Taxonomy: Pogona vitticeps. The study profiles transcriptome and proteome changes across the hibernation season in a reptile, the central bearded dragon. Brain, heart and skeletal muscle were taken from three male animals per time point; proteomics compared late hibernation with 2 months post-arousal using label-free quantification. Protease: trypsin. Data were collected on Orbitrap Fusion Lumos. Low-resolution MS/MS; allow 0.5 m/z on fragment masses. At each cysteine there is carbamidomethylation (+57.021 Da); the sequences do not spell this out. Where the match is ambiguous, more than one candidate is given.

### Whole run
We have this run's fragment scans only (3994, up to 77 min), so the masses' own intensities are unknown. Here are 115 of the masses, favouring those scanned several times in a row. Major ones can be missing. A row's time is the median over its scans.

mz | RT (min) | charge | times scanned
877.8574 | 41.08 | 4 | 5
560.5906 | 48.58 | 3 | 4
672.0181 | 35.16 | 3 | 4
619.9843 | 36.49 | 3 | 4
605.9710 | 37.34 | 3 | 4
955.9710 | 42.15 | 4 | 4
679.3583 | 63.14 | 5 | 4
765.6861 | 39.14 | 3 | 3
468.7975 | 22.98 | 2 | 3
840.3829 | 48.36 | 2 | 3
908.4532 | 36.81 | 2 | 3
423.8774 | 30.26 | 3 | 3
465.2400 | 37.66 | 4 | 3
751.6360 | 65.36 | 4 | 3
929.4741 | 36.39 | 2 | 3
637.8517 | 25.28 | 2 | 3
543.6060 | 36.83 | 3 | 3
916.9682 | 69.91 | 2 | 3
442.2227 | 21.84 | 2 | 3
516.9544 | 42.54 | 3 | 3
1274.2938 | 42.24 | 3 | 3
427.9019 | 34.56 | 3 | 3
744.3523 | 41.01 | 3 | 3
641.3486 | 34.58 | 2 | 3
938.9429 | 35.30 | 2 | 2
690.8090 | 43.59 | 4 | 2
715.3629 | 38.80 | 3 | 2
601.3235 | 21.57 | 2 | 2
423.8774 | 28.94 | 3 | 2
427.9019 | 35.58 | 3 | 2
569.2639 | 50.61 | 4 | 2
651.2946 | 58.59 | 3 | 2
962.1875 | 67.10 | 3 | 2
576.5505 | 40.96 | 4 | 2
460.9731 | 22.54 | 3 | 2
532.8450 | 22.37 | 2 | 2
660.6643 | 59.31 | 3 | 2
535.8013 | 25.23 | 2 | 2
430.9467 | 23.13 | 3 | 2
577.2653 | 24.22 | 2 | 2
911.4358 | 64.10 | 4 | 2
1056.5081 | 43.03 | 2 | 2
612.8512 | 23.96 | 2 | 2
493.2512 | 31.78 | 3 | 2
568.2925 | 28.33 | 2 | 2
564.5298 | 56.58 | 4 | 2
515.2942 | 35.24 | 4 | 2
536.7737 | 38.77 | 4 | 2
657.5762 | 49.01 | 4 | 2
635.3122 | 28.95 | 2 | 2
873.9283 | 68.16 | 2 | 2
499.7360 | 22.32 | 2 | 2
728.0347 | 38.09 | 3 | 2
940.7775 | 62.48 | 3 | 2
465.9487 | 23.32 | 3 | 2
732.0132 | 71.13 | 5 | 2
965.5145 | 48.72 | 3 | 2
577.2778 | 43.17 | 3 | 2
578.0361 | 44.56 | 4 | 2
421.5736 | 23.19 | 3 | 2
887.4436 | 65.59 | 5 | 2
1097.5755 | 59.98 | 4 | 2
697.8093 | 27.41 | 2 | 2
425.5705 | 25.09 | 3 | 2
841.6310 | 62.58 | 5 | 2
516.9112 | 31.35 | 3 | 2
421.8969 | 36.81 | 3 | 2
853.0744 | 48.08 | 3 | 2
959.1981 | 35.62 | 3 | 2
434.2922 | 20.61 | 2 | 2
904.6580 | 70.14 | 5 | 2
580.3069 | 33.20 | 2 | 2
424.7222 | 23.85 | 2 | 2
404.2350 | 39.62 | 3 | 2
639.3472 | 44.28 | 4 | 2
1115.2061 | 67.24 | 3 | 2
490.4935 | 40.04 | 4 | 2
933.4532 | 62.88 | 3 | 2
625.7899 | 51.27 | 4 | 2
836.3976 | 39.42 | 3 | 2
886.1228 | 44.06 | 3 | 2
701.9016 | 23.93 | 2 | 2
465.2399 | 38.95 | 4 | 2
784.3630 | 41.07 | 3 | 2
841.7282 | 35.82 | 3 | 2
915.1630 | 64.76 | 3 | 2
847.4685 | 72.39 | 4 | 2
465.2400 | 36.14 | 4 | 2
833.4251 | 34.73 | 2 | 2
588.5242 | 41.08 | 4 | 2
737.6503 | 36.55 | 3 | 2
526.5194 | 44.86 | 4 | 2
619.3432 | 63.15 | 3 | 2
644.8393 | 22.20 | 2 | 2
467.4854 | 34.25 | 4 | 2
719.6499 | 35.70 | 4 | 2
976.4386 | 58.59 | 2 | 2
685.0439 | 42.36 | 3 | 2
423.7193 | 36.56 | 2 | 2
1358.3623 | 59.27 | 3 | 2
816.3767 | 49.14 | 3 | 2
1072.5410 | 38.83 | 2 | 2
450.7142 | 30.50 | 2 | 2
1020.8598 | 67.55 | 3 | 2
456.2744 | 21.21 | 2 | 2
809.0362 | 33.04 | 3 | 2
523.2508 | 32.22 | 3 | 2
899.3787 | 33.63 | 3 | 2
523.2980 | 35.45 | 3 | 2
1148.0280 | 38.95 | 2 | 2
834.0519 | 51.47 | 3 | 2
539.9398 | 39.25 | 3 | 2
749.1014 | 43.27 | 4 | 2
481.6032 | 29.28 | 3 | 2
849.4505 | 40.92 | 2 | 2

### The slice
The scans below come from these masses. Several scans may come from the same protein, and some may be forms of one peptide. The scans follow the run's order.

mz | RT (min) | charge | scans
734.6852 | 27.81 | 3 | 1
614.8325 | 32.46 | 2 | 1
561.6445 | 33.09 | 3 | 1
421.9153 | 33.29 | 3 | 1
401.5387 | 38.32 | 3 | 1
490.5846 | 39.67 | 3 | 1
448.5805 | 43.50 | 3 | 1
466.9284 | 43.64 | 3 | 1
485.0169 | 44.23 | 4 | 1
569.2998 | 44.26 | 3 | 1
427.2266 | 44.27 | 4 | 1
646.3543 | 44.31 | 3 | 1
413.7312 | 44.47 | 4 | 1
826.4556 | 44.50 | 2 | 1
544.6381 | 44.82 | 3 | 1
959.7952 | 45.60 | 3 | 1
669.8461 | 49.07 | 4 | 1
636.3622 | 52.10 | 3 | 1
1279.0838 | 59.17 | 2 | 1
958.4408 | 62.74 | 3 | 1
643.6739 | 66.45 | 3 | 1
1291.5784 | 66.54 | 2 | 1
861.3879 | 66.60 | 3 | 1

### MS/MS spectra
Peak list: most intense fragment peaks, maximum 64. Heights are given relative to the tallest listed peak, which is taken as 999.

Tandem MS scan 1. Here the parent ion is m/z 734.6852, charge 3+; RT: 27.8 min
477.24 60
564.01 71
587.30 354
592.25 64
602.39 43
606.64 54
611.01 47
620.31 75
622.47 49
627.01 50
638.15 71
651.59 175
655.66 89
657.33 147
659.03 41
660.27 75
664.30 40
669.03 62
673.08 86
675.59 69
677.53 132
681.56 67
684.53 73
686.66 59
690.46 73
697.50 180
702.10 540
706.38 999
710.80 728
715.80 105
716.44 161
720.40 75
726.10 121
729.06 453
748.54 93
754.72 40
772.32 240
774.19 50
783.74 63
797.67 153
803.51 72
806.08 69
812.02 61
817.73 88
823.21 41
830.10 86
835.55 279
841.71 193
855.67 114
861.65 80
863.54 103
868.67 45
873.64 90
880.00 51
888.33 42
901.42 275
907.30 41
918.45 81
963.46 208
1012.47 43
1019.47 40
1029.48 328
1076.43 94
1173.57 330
Peptide: RGEAQDDEKPIQKDDSNTR - high
Annotation:
mz,ion
477.24,y4
564.01,b10++
587.30,y10++
592.25,y5
620.31,b11++
651.59,y11++
657.33,b6
684.53,b12++
715.80,y12++
729.06,precursor-H2O+++
748.54,b13++
772.32,b7
806.08,b14++
835.55,y7
863.54,b15++
901.42,b8
963.46,y8
1012.47,b9-NH3
1029.48,b9
1076.43,y9
1173.57,y10

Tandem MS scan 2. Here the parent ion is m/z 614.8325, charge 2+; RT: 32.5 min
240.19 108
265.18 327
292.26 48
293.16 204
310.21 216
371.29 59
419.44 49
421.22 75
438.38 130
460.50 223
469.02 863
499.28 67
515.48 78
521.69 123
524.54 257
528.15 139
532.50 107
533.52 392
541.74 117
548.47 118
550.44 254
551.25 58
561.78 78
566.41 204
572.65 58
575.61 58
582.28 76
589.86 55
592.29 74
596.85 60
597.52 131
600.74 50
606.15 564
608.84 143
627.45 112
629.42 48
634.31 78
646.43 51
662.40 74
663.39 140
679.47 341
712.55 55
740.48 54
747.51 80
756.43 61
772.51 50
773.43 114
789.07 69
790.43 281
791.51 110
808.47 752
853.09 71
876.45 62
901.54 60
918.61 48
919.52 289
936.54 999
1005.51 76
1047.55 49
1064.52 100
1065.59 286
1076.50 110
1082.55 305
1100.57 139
Peptide: YEKELQKYK - high
Annotation:
mz,ion
265.18,a2
292.26,y2-H2O
293.16,b2
310.21,y2
421.22,b3
438.38,y3
469.02,y7++
533.52,y8++
566.41,y4
606.15,precursor-H2O++
646.43,b5-NH3
662.40,y5-NH3
663.39,b5
679.47,y5
773.43,b6-H2O
790.43,y6-H2O
808.47,y6
901.54,b7-H2O
918.61,y7-H2O
919.52,b7
936.54,y7
1047.55,y8-H2O
1064.52,b8-H2O
1065.59,y8
1082.55,b8

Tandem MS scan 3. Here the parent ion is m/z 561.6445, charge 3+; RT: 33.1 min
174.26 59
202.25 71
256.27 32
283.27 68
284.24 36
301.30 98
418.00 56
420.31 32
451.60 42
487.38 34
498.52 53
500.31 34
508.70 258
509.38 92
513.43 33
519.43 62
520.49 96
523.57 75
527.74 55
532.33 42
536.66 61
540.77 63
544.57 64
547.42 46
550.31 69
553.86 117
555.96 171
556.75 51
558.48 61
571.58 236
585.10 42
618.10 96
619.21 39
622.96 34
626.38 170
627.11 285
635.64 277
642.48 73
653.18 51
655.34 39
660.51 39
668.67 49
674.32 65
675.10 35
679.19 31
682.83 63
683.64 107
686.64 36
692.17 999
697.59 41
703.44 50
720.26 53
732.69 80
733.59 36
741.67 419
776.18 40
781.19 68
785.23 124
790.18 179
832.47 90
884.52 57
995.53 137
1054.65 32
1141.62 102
Peptide: NSVLQSGLSHKEKQK - high
Annotation:
mz,ion
174.26,a2
283.27,b3-H2O
301.30,b3
532.33,y4
555.96,precursor-H2O+++
571.58,y10++
626.38,y11-H2O++
635.64,y11++
642.48,y5-H2O
660.51,y5
686.64,b7
692.17,y12++
741.67,y13++
785.23,y14++
884.52,y7
1054.65,y9
1141.62,y10

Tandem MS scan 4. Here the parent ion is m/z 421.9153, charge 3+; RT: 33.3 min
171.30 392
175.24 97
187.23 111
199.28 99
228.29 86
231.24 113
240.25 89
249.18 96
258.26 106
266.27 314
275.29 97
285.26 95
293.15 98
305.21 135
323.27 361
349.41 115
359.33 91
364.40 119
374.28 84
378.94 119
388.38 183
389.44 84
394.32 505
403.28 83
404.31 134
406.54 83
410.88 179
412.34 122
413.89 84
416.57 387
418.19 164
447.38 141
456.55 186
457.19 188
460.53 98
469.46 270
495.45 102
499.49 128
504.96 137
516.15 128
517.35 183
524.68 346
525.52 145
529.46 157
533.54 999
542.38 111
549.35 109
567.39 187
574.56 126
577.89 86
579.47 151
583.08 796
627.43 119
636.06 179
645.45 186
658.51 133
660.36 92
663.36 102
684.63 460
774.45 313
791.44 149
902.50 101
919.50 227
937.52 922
Peptide: VVKYEKELQK - high
Annotation:
mz,ion
171.30,a2
199.28,b2
275.29,y2
323.27,y5++
374.28,b6++
388.38,y3
469.46,y7++
495.45,b8++
517.35,y4
533.54,y8++
583.08,y9++
645.45,y5
774.45,y6
937.52,y7

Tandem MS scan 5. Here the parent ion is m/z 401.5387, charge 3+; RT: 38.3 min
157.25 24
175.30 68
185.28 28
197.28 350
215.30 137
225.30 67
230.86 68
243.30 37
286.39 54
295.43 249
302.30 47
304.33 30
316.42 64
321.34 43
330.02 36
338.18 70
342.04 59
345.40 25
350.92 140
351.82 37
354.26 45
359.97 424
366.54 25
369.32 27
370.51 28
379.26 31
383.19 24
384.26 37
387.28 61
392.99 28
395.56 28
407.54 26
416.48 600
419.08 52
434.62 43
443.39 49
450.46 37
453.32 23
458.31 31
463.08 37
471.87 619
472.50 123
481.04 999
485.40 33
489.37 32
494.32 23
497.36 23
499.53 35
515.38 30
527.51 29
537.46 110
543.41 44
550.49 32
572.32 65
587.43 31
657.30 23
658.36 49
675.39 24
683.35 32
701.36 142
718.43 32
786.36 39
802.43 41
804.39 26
Peptide: ELEIEERER - high
Annotation:
mz,ion
197.28,y4+++
215.30,a2
295.43,y4++
350.92,y5-H2O++
359.97,y5++
416.48,y6++
471.87,y7-H2O++
481.04,y7++
485.40,b4
537.46,y8++
701.36,y5-NH3
718.43,y5

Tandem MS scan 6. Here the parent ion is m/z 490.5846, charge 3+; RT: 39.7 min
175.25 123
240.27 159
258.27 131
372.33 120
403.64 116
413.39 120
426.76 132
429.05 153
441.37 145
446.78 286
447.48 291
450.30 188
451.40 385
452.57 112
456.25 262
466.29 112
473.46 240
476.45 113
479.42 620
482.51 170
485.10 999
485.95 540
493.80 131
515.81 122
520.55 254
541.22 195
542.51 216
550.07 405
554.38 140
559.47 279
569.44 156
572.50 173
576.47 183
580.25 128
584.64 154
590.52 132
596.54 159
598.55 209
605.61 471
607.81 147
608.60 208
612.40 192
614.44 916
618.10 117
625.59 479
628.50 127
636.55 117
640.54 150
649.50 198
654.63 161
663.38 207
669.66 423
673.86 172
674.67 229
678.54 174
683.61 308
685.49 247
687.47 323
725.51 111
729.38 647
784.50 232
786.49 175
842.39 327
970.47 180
Peptide: NQEKKIDYFER - high
Annotation:
mz,ion
175.25,y1
372.33,b3
429.05,b7++
451.40,y3
452.57,y3 13C
550.07,y8++
614.44,y4 or y9++
628.50,b5
678.54,y10++
729.38,y5
842.39,y6
970.47,y7

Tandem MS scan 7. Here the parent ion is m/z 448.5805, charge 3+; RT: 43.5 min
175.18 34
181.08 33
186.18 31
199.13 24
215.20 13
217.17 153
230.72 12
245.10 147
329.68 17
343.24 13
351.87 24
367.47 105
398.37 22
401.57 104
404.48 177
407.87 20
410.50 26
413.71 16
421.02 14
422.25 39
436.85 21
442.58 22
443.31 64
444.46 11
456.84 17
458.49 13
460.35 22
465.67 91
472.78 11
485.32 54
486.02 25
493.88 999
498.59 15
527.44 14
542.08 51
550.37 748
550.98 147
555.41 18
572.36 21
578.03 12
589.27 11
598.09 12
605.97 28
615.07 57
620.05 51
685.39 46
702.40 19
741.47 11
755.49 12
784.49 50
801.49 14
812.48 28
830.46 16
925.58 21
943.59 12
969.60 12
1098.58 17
Peptide: DEIGKVLERER - high
Annotation:
mz,ion
175.18,y1
217.17,a2
245.10,b2
351.87,y5++
367.47,y9+++
401.57,y6++
404.48,y10-H2O+++
410.50,y10+++
460.35,y3
465.67,y7++
493.88,y8++
550.37,y9++
572.36,y4-NH3
605.97,y10-H2O++
615.07,y10++
685.39,y5-NH3
784.49,y6-NH3

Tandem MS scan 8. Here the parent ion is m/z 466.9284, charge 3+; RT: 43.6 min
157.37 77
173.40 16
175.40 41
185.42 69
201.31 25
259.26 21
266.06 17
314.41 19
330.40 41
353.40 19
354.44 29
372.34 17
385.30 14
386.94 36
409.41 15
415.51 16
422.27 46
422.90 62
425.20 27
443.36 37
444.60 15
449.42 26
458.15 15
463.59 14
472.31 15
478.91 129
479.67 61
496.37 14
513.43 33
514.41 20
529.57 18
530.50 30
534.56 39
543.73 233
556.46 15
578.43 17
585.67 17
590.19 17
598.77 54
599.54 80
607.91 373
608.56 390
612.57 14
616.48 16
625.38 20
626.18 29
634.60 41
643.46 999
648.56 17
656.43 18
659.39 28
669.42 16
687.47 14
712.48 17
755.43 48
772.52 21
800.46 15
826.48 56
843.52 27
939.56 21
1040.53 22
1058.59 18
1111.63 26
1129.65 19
Peptide: IAEELAIEQARR - high
Annotation:
mz,ion
175.40,y1
185.42,b2
330.40,y5++
386.94,y6++
443.36,b4
478.91,y8++
513.43,y4-NH3
530.50,y4
543.73,y9++
607.91,y10++
634.60,y11-H2O++
643.46,y11++
659.39,y5
772.52,y6
843.52,y7

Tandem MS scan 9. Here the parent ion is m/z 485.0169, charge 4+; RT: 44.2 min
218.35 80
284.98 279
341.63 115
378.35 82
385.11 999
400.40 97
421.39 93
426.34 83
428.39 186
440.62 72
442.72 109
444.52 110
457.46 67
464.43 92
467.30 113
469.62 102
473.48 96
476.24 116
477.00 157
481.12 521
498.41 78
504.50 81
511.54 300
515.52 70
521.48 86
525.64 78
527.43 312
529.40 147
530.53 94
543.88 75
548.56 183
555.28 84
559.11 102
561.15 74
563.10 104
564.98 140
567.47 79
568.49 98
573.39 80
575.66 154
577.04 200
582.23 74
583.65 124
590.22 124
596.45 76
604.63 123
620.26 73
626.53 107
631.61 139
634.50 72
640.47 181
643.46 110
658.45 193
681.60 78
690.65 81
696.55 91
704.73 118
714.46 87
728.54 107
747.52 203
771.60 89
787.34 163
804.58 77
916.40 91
Peptide: ERAATEEEHLKAQLLAK - high
Annotation:
mz,ion
218.35,y2
341.63,y9+++
428.39,b4
444.52,y4
511.54,y9++
527.43,b9++
529.40,b5
626.53,y6-NH3
640.47,y11++ or b6-H2O
643.46,y6
658.45,b6
747.52,b13++
771.60,y7
787.34,b7
916.40,b8

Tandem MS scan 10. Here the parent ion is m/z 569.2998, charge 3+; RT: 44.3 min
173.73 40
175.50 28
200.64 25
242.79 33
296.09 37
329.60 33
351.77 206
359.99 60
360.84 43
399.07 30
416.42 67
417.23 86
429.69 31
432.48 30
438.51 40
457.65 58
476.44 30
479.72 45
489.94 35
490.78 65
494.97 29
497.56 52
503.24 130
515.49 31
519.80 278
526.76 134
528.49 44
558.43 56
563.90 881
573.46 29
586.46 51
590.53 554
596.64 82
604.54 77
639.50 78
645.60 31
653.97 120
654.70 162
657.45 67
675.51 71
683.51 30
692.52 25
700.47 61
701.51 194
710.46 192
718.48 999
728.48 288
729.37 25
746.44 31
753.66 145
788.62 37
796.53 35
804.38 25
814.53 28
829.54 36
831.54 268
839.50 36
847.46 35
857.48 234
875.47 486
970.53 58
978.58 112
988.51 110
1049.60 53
Peptide: EAAKDAAAFIQASKER - high
Annotation:
mz,ion
200.64,b4++
489.94,y8++
494.97,b10++
526.76,y15+++
586.46,b6
590.53,y5
596.64,y11++
653.97,y12++
657.45,b7
701.51,y6-NH3
710.46,b8-H2O
718.48,y6
728.48,b8
729.37,b8 13C
753.66,y14++
814.53,y7-NH3
831.54,y7
857.48,b9-H2O
875.47,b9
970.53,b10-H2O
978.58,y8
988.51,b10
1049.60,y9

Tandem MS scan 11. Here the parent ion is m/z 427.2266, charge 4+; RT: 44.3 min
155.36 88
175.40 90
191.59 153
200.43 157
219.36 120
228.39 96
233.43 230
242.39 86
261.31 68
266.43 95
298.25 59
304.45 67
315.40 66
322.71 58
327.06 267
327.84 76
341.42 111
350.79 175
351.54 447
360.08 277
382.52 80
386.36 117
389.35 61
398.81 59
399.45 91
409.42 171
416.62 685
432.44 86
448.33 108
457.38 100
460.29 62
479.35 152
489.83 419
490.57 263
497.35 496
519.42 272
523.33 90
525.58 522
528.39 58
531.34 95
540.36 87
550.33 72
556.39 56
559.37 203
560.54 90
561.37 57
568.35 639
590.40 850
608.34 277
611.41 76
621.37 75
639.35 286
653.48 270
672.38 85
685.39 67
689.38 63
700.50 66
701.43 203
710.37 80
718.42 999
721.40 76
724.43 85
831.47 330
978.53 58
Same neutral mass as scan 10, at another charge and at about the same time. Shared peaks include scan 10's y5, y6, y7, y8 and y8++.
Peptide: EAAKDAAAFIQASKER - high
Annotation:
mz,ion
175.40,y1
327.06,y8+++
416.62,y7++
432.44,y3
479.35,y13+++
489.83,y8++
497.35,b5-H2O
519.42,y4
525.58,y9++
568.35,b6-H2O
590.40,y5
639.35,b7-H2O
701.43,y6-NH3
710.37,b8-H2O
718.42,y6
831.47,y7
978.53,y8

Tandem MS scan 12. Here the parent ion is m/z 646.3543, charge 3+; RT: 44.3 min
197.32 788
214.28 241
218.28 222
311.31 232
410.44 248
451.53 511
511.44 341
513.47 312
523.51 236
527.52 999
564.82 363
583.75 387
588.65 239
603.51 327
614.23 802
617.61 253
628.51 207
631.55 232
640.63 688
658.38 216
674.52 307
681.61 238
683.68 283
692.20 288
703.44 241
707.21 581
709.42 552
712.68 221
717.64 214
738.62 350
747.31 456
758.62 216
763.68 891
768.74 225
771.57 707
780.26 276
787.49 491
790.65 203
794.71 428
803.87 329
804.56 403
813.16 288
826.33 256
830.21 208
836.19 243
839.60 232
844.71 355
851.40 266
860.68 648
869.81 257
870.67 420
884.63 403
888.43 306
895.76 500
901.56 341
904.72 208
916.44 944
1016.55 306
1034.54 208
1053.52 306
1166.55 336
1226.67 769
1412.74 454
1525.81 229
The same neutral mass as scan 9, at another charge and at about the same time. The peaks in common include that scan's b6, b7, b8, b9++, b13++, y2, y7 and y9++.
Peptide: ERAATEEEHLKAQLLAK - high
Annotation:
mz,ion
218.28,y2
511.44,y9++
527.52,b9++
583.75,b10++
603.51,y16+++
631.55,y11-H2O++
658.38,b6
683.68,b12++
747.31,b13++
771.57,y7
787.49,b7
803.87,b14++
826.33,y15++
851.40,b15-H2O++
860.68,b15++
884.63,y8
904.72,y16++
916.44,b8
1053.52,b9
1166.55,b10

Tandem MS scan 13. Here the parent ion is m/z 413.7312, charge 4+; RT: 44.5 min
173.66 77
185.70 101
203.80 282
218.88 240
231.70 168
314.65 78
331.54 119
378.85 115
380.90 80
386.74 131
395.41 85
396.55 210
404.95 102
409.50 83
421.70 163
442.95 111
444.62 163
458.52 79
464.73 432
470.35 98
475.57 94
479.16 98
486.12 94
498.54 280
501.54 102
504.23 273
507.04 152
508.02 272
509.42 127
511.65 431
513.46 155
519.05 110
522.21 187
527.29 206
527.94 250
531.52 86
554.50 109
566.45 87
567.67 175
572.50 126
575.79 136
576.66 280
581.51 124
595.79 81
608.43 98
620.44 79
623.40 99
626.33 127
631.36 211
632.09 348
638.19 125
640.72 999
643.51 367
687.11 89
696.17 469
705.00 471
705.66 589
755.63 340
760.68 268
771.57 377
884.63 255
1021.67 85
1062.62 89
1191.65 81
Against scan 9, the neutral mass is about 285.14 Da lighter. Shared peaks include scan 9's y4, y6, y7 and y9++. Shifted by that mass: that scan's b8 to 631.36 (b6 here).
Peptide: AATEEEHLKAQLLAK - high
Annotation:
mz,ion
386.74,y7++
409.50,precursor-H2O++++
442.95,y8++
444.62,y4
479.16,b13+++
504.23,y13+++
511.65,y9++
527.94,y14+++
554.50,y5-H2O
572.50,y5
575.79,y10++
631.36,b6
640.72,y11++
643.51,y6
696.17,y12-H2O++
705.00,y12++
755.63,y13++
771.57,y7
884.63,y8
1021.67,y9
1062.62,b10-H2O

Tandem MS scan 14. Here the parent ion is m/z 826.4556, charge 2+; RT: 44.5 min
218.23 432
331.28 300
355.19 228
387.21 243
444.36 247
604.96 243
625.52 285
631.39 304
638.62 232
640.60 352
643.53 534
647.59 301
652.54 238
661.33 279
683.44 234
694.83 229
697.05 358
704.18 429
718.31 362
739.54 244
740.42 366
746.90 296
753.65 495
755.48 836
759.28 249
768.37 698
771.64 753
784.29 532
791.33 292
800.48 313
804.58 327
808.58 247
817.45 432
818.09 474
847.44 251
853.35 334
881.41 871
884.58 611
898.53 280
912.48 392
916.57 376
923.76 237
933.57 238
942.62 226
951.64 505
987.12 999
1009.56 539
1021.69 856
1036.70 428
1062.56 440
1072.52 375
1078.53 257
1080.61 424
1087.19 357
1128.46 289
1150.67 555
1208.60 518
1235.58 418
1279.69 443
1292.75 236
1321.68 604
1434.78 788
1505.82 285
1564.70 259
Same neutral mass as scan 13, in a different charge state and at about the same time. The peaks in common include that scan's b6, y4, y6, y7, y8, y9, y11++ and y13++.
Peptide: AATEEEHLKAQLLAK - high
Annotation:
mz,ion
218.23,y2
331.28,y3
355.19,b4-H2O
444.36,y4
604.96,b11++
625.52,y6-H2O
631.39,b6
640.60,y11++
643.53,y6
652.54,b12-H2O++
661.33,b12++
753.65,b14++
755.48,y13++
768.37,b7
771.64,y7
791.33,y14++
817.45,precursor-H2O++
881.41,b8
884.58,y8
1009.56,b9
1021.69,y9
1062.56,b10-H2O
1080.61,b10
1150.67,y10
1208.60,b11
1279.69,y11
1321.68,b12
1434.78,b13
1505.82,b14

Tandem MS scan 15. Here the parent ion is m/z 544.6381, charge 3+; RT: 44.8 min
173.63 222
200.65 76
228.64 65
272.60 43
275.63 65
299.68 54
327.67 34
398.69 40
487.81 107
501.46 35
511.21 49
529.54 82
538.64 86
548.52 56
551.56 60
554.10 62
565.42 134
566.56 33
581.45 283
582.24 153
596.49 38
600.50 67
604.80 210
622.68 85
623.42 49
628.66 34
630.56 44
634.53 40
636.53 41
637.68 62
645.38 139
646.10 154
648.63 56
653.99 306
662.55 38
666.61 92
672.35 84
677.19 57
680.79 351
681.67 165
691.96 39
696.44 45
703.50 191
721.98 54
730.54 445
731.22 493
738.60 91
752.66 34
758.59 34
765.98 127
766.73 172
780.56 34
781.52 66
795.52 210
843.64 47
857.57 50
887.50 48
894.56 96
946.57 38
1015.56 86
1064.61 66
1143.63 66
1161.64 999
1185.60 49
Peptide: TAVAKPGLVDEFEKK - high
Annotation:
mz,ion
581.45,y10++
645.38,y11++
662.55,y5-H2O
680.79,y12++
730.54,y13++
738.60,b8
765.98,y14++
795.52,y6
894.56,y7
1161.64,y10

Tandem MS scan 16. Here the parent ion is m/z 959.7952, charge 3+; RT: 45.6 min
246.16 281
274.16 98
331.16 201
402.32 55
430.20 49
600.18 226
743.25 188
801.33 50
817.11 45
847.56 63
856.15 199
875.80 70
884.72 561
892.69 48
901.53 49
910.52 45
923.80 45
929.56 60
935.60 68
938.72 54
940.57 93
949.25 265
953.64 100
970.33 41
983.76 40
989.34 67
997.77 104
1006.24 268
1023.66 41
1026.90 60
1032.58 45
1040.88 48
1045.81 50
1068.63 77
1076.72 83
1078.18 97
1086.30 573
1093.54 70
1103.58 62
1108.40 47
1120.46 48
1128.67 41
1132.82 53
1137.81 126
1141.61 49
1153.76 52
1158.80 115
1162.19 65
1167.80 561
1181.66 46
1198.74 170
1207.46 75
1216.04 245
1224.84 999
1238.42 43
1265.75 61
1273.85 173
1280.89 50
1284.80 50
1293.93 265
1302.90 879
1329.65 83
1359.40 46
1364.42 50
Peptide: CIGVNYCNEGPEGNDIRKTNVAQIR - high
Annotation:
mz,ion
246.16,a2
274.16,b2
331.16,b3
430.20,b4
600.18,y10++
743.25,y13++
801.33,y7
856.15,y15++
884.72,y16++
929.56,y8
949.25,y17++
1006.24,y18++
1068.63,y9-NH3
1086.30,y19++
1137.81,b20-H2O++
1158.80,y20-H2O++
1167.80,y20++
1181.66,y10-NH3
1198.74,y10
1216.04,y21-H2O++ or y21-NH3++
1224.84,y21++
1293.93,y23-H2O++
1302.90,y23++
1359.40,y24++

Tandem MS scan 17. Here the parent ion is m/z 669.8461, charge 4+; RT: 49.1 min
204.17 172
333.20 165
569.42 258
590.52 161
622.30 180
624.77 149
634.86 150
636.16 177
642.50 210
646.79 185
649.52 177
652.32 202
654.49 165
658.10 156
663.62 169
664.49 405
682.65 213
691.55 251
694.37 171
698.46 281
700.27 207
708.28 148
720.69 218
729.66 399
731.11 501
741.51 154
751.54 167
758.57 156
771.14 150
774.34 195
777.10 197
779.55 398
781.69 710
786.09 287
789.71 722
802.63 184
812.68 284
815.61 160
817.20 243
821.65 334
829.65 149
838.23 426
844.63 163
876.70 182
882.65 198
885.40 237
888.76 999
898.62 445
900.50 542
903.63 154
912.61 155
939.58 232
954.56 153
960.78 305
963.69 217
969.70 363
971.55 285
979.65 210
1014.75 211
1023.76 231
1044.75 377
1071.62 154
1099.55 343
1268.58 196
Peptide: RLEGIESDAQPVLSQNCPGLVTHR - high
Annotation:
mz,ion
569.42,b5
634.86,y11++
664.49,y6-H2O
691.55,y12++
698.46,b6
779.55,y7
789.71,y14++
812.68,b15++
844.63,y15-H2O++
888.76,y16++
900.50,b8
939.58,y8
954.56,b9-NH3
971.55,b9
1071.62,a10
1099.55,b10
1268.58,y11

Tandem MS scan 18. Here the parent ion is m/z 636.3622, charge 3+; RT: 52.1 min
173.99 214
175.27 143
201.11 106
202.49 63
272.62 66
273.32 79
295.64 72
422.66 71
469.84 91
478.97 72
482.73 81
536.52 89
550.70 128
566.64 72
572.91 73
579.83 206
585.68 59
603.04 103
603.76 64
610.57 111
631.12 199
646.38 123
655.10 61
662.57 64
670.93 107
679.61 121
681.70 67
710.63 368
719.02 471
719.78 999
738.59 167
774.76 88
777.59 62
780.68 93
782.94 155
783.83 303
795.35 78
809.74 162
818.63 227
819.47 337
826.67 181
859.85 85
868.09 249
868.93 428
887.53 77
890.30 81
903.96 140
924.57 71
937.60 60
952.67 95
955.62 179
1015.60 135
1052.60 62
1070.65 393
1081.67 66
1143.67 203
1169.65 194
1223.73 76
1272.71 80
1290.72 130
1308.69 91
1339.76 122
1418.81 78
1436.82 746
Compared with scan 15, this peptide measures about 275.17 Da heavier. Shared peaks include scan 15's b8. Shifted by that mass, divided by the ion's charge: scan 15's y6 to 1070.65 (y8 here), y7 to 1169.65 (y9 here), y10 to 1436.82 (y12 here), y10++ to 719.02 (y12++ here), y11++ to 782.94 (y13++ here).
Peptide: TAVAKPGLVDEFEKKFK - high
Annotation:
mz,ion
585.68,y9++
603.04,y16+++
662.57,y5-NH3
679.61,b13++ or y5
719.02,y12++
738.59,b8
782.94,y13++
809.74,y14-H2O++
818.63,y14++
826.67,y6
868.09,y15++
903.96,y16++
937.60,y7-H2O
952.67,b10
955.62,y7
1052.60,y8-H2O
1070.65,y8
1081.67,b11
1169.65,y9
1339.76,y11 or b13-H2O
1418.81,y12-H2O
1436.82,y12

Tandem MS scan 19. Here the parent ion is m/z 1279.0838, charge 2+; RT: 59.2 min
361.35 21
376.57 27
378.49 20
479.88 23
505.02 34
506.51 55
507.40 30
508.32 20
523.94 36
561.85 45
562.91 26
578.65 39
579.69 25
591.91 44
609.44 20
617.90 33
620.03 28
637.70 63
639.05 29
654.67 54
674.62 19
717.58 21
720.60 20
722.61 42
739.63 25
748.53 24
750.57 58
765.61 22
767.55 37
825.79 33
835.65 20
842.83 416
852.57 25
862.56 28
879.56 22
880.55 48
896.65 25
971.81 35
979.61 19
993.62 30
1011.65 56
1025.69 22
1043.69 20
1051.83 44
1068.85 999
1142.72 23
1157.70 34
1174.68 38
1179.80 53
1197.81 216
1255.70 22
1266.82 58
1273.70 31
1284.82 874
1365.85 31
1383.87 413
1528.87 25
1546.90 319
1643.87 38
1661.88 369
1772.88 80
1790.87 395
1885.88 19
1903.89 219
Peptide: MYGGNMLEDYVSEPEPQLETVR - fairly high
Annotation:
mz,ion
506.51,b5-NH3
739.63,a7
750.57,b7-NH3
767.55,b7
842.83,y7
879.56,b8-NH3
896.65,b8
971.81,y8
993.62,b9-H2O
1011.65,b9
1051.83,y9-NH3
1068.85,y9
1157.70,b10-NH3
1174.68,b10
1179.80,y10-H2O
1197.81,y10
1255.70,b11-H2O
1266.82,y11-H2O
1273.70,b11
1284.82,y11
1365.85,y12-H2O
1383.87,y12
1528.87,y13-H2O
1546.90,y13
1643.87,y14-H2O
1661.88,y14
1772.88,y15-H2O
1790.87,y15
1903.89,y16

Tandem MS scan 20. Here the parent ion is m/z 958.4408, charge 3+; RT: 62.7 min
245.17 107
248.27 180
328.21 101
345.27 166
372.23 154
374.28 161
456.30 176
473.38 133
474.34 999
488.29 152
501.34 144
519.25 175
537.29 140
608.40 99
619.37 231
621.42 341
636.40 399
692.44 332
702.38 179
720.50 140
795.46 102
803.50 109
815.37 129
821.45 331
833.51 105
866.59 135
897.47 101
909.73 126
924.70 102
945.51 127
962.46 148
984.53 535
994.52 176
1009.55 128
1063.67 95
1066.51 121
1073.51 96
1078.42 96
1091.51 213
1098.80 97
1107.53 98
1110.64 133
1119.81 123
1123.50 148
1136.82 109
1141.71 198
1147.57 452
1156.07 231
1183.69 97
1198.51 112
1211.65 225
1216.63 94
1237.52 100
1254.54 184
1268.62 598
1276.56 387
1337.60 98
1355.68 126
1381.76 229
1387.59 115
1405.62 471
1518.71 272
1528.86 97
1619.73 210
Peptide: YKNMVPFENMTLEEYYEAFPETK - high
Annotation:
mz,ion
248.27,y2
456.30,y4-H2O
474.34,y4
519.25,b4-H2O
537.29,b4
608.40,a5
619.37,b5-NH3
621.42,y5
636.40,b5
692.44,y6
803.50,y7-H2O
821.45,y7
945.51,b15++
984.53,y8
1009.55,b8
1091.51,b17++
1110.64,y18-H2O++
1119.81,y18++
1123.50,b9
1147.57,y9
1237.52,b10-NH3
1254.54,b10
1276.56,y10
1337.60,b11-H2O
1355.68,b11 or y22++
1405.62,y11
1518.71,y12
1619.73,y13

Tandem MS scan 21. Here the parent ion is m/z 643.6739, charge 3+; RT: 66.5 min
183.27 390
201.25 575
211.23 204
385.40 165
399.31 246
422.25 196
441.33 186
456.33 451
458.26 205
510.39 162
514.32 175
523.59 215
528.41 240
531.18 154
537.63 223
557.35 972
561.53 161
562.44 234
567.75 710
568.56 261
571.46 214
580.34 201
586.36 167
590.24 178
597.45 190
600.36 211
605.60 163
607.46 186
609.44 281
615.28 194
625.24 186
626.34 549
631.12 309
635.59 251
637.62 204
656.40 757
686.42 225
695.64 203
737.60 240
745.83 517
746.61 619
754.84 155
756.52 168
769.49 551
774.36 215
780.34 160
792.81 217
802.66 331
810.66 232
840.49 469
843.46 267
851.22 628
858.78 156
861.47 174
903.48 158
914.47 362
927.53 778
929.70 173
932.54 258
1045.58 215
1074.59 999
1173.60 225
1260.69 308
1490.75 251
Peptide: DLPITESVFSALVTGHSR - high
Annotation:
mz,ion
201.25,a2
385.40,y7++
399.31,y3
456.33,y4
537.63,y10++
557.35,y5
567.75,y16+++
605.60,y17+++
631.12,y12++
637.62,b12++
656.40,y6
695.64,y13++
737.60,b14++
745.83,y14++
756.52,b7
769.49,y7
802.66,y15++
840.49,y8
851.22,y16++
927.53,y9
1074.59,y10
1173.60,y11
1260.69,y12
1490.75,y14

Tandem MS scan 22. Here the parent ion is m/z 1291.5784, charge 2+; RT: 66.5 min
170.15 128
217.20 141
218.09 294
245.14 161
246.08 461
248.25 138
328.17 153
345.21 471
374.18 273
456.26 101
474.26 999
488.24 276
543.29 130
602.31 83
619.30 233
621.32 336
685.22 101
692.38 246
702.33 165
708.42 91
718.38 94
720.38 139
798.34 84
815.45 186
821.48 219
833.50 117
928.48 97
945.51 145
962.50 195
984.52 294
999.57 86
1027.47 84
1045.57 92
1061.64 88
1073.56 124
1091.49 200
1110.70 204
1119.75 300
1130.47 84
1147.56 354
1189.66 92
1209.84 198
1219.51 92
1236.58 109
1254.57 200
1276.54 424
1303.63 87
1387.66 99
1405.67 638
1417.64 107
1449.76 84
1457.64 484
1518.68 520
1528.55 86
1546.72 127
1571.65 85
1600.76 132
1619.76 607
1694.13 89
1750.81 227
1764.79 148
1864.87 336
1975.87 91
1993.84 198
Against scan 20, this peptide measures about 291.16 Da lighter. Shared peaks include scan 20's y7, y8, y9, y10, y11, y12, y13 and y18++. Shifted by that mass: that scan's b4 to 246.08 (b2 here), b5 to 345.21 (b3 here), b8 to 718.38 (b6 here).
Peptide: NMVPFENMTLEEYYEAFPETK - high
Annotation:
mz,ion
218.09,a2
246.08,b2
248.25,y2
328.17,b3-NH3
345.21,b3
456.26,y4-H2O
474.26,y4
621.32,y5
692.38,y6
718.38,b6
815.45,b7-NH3
821.48,y7
945.51,b8-H2O
984.52,y8
1110.70,y18-H2O++
1119.75,y18++
1130.47,y9-NH3
1147.56,y9
1276.54,y10
1387.66,y11-H2O
1405.67,y11
1417.64,b12-H2O
1518.68,y12
1619.76,y13
1750.81,y14
1864.87,y15
1975.87,y16-H2O
1993.84,y16

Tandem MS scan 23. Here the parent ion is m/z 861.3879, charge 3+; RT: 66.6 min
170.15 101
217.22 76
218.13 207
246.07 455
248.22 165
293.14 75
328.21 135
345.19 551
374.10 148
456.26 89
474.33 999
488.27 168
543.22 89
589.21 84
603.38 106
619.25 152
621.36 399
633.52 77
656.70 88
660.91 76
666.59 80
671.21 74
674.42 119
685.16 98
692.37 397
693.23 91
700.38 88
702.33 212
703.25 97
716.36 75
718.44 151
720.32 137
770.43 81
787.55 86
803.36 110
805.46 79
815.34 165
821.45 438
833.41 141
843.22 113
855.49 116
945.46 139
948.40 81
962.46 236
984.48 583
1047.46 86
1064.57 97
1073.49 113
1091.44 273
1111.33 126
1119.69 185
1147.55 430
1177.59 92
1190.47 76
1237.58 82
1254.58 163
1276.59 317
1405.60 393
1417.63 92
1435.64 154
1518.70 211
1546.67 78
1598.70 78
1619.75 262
The same neutral mass as scan 22, at another charge and at about the same time. The peaks in common include scan 22's y7, y8, y9, y10, y11, y12, y13 and y18++.
Peptide: NMVPFENMTLEEYYEAFPETK - high
Annotation:
mz,ion
218.13,a2
246.07,b2
248.22,y2
328.21,b3-NH3
345.19,b3
456.26,y4-H2O
474.33,y4
589.21,b5 or b10++
603.38,y5-H2O
621.36,y5
674.42,y6-H2O
692.37,y6
693.23,y6 13C
700.38,b6-H2O
718.44,b12++ or b6
803.36,y7-H2O
815.34,b7-NH3
821.45,y7
855.49,precursor-H2O+++
945.46,b8-H2O
984.48,y8
1047.46,b9-NH3
1064.57,b9
1119.69,y18++
1147.55,y9
1177.59,b10
1276.59,y10
1405.60,y11
1417.63,b12-H2O
1435.64,b12
1518.70,y12
1598.70,b13
1619.75,y13

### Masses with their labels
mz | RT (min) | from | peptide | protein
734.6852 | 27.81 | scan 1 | RGEAQDDEKPIQKDDSNTR | EIF3A
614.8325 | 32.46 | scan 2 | YEKELQKYK | ATP5PD
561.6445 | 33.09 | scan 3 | NSVLQSGLSHKEKQK | AMPD3
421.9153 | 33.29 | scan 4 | VVKYEKELQK | ATP5PD
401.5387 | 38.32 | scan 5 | ELEIEERER | EIF3A
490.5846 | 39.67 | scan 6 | NQEKKIDYFER | EIF3A
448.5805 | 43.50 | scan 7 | DEIGKVLERER | CHCHD3
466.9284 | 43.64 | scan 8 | IAEELAIEQARR | CHCHD3
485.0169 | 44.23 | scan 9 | ERAATEEEHLKAQLLAK | CHCHD3
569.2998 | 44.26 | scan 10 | EAAKDAAAFIQASKER | ATP5PD
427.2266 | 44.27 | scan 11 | EAAKDAAAFIQASKER | ATP5PD
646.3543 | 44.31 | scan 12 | ERAATEEEHLKAQLLAK | CHCHD3
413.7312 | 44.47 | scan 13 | AATEEEHLKAQLLAK | CHCHD3
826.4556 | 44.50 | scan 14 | AATEEEHLKAQLLAK | CHCHD3
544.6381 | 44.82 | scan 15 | TAVAKPGLVDEFEKK | ATP5PD
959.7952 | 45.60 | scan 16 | CIGVNYCNEGPEGNDIRKTNVAQIR | AMPD3
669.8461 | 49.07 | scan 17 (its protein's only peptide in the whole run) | RLEGIESDAQPVLSQNCPGLVTHR | SVIL (rests on one peptide)
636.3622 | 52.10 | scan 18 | TAVAKPGLVDEFEKKFK | ATP5PD
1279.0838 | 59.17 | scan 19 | MYGGNMLEDYVSEPEPQLETVR | Alpha-2-macroglobulin-like (A0ABM5FGL5)
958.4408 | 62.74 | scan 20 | YKNMVPFENMTLEEYYEAFPETK | ATP5PD
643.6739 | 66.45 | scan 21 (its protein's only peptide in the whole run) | DLPITESVFSALVTGHSR | LRPPRC (rests on one peptide)
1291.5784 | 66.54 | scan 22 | NMVPFENMTLEEYYEAFPETK | ATP5PD
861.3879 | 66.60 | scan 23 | NMVPFENMTLEEYYEAFPETK | ATP5PD

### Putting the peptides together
- Scans 1, 5 and 6: 3 peptides of Eukaryotic translation initiation factor 3 subunit A (EIF3A, A0ABM5G1Q7). These scans cover residues 690-700, 862-870 and 920-938 of its 1446 residues.
- Scans 2, 4, 10, 11, 15, 18, 20, 22 and 23: 7 peptides of ATP synthase subunit d, mitochondrial (ATP5PD, A0A6J0UPL3). These scans cover residues 59-75 and 96-144 of its 161 residues.
- Scans 3 and 16: 2 peptides of AMP deaminase (AMPD3, A0A6J0THB9). These scans cover residues 706-745 of its 774 residues.
- Scans 7, 8, 9, 12, 13 and 14: 4 peptides of MICOS complex subunit MIC19 isoform X1 (CHCHD3, A0A6J0UCK6). These scans cover residues 112-123, 141-151 and 165-181 of its 283 residues.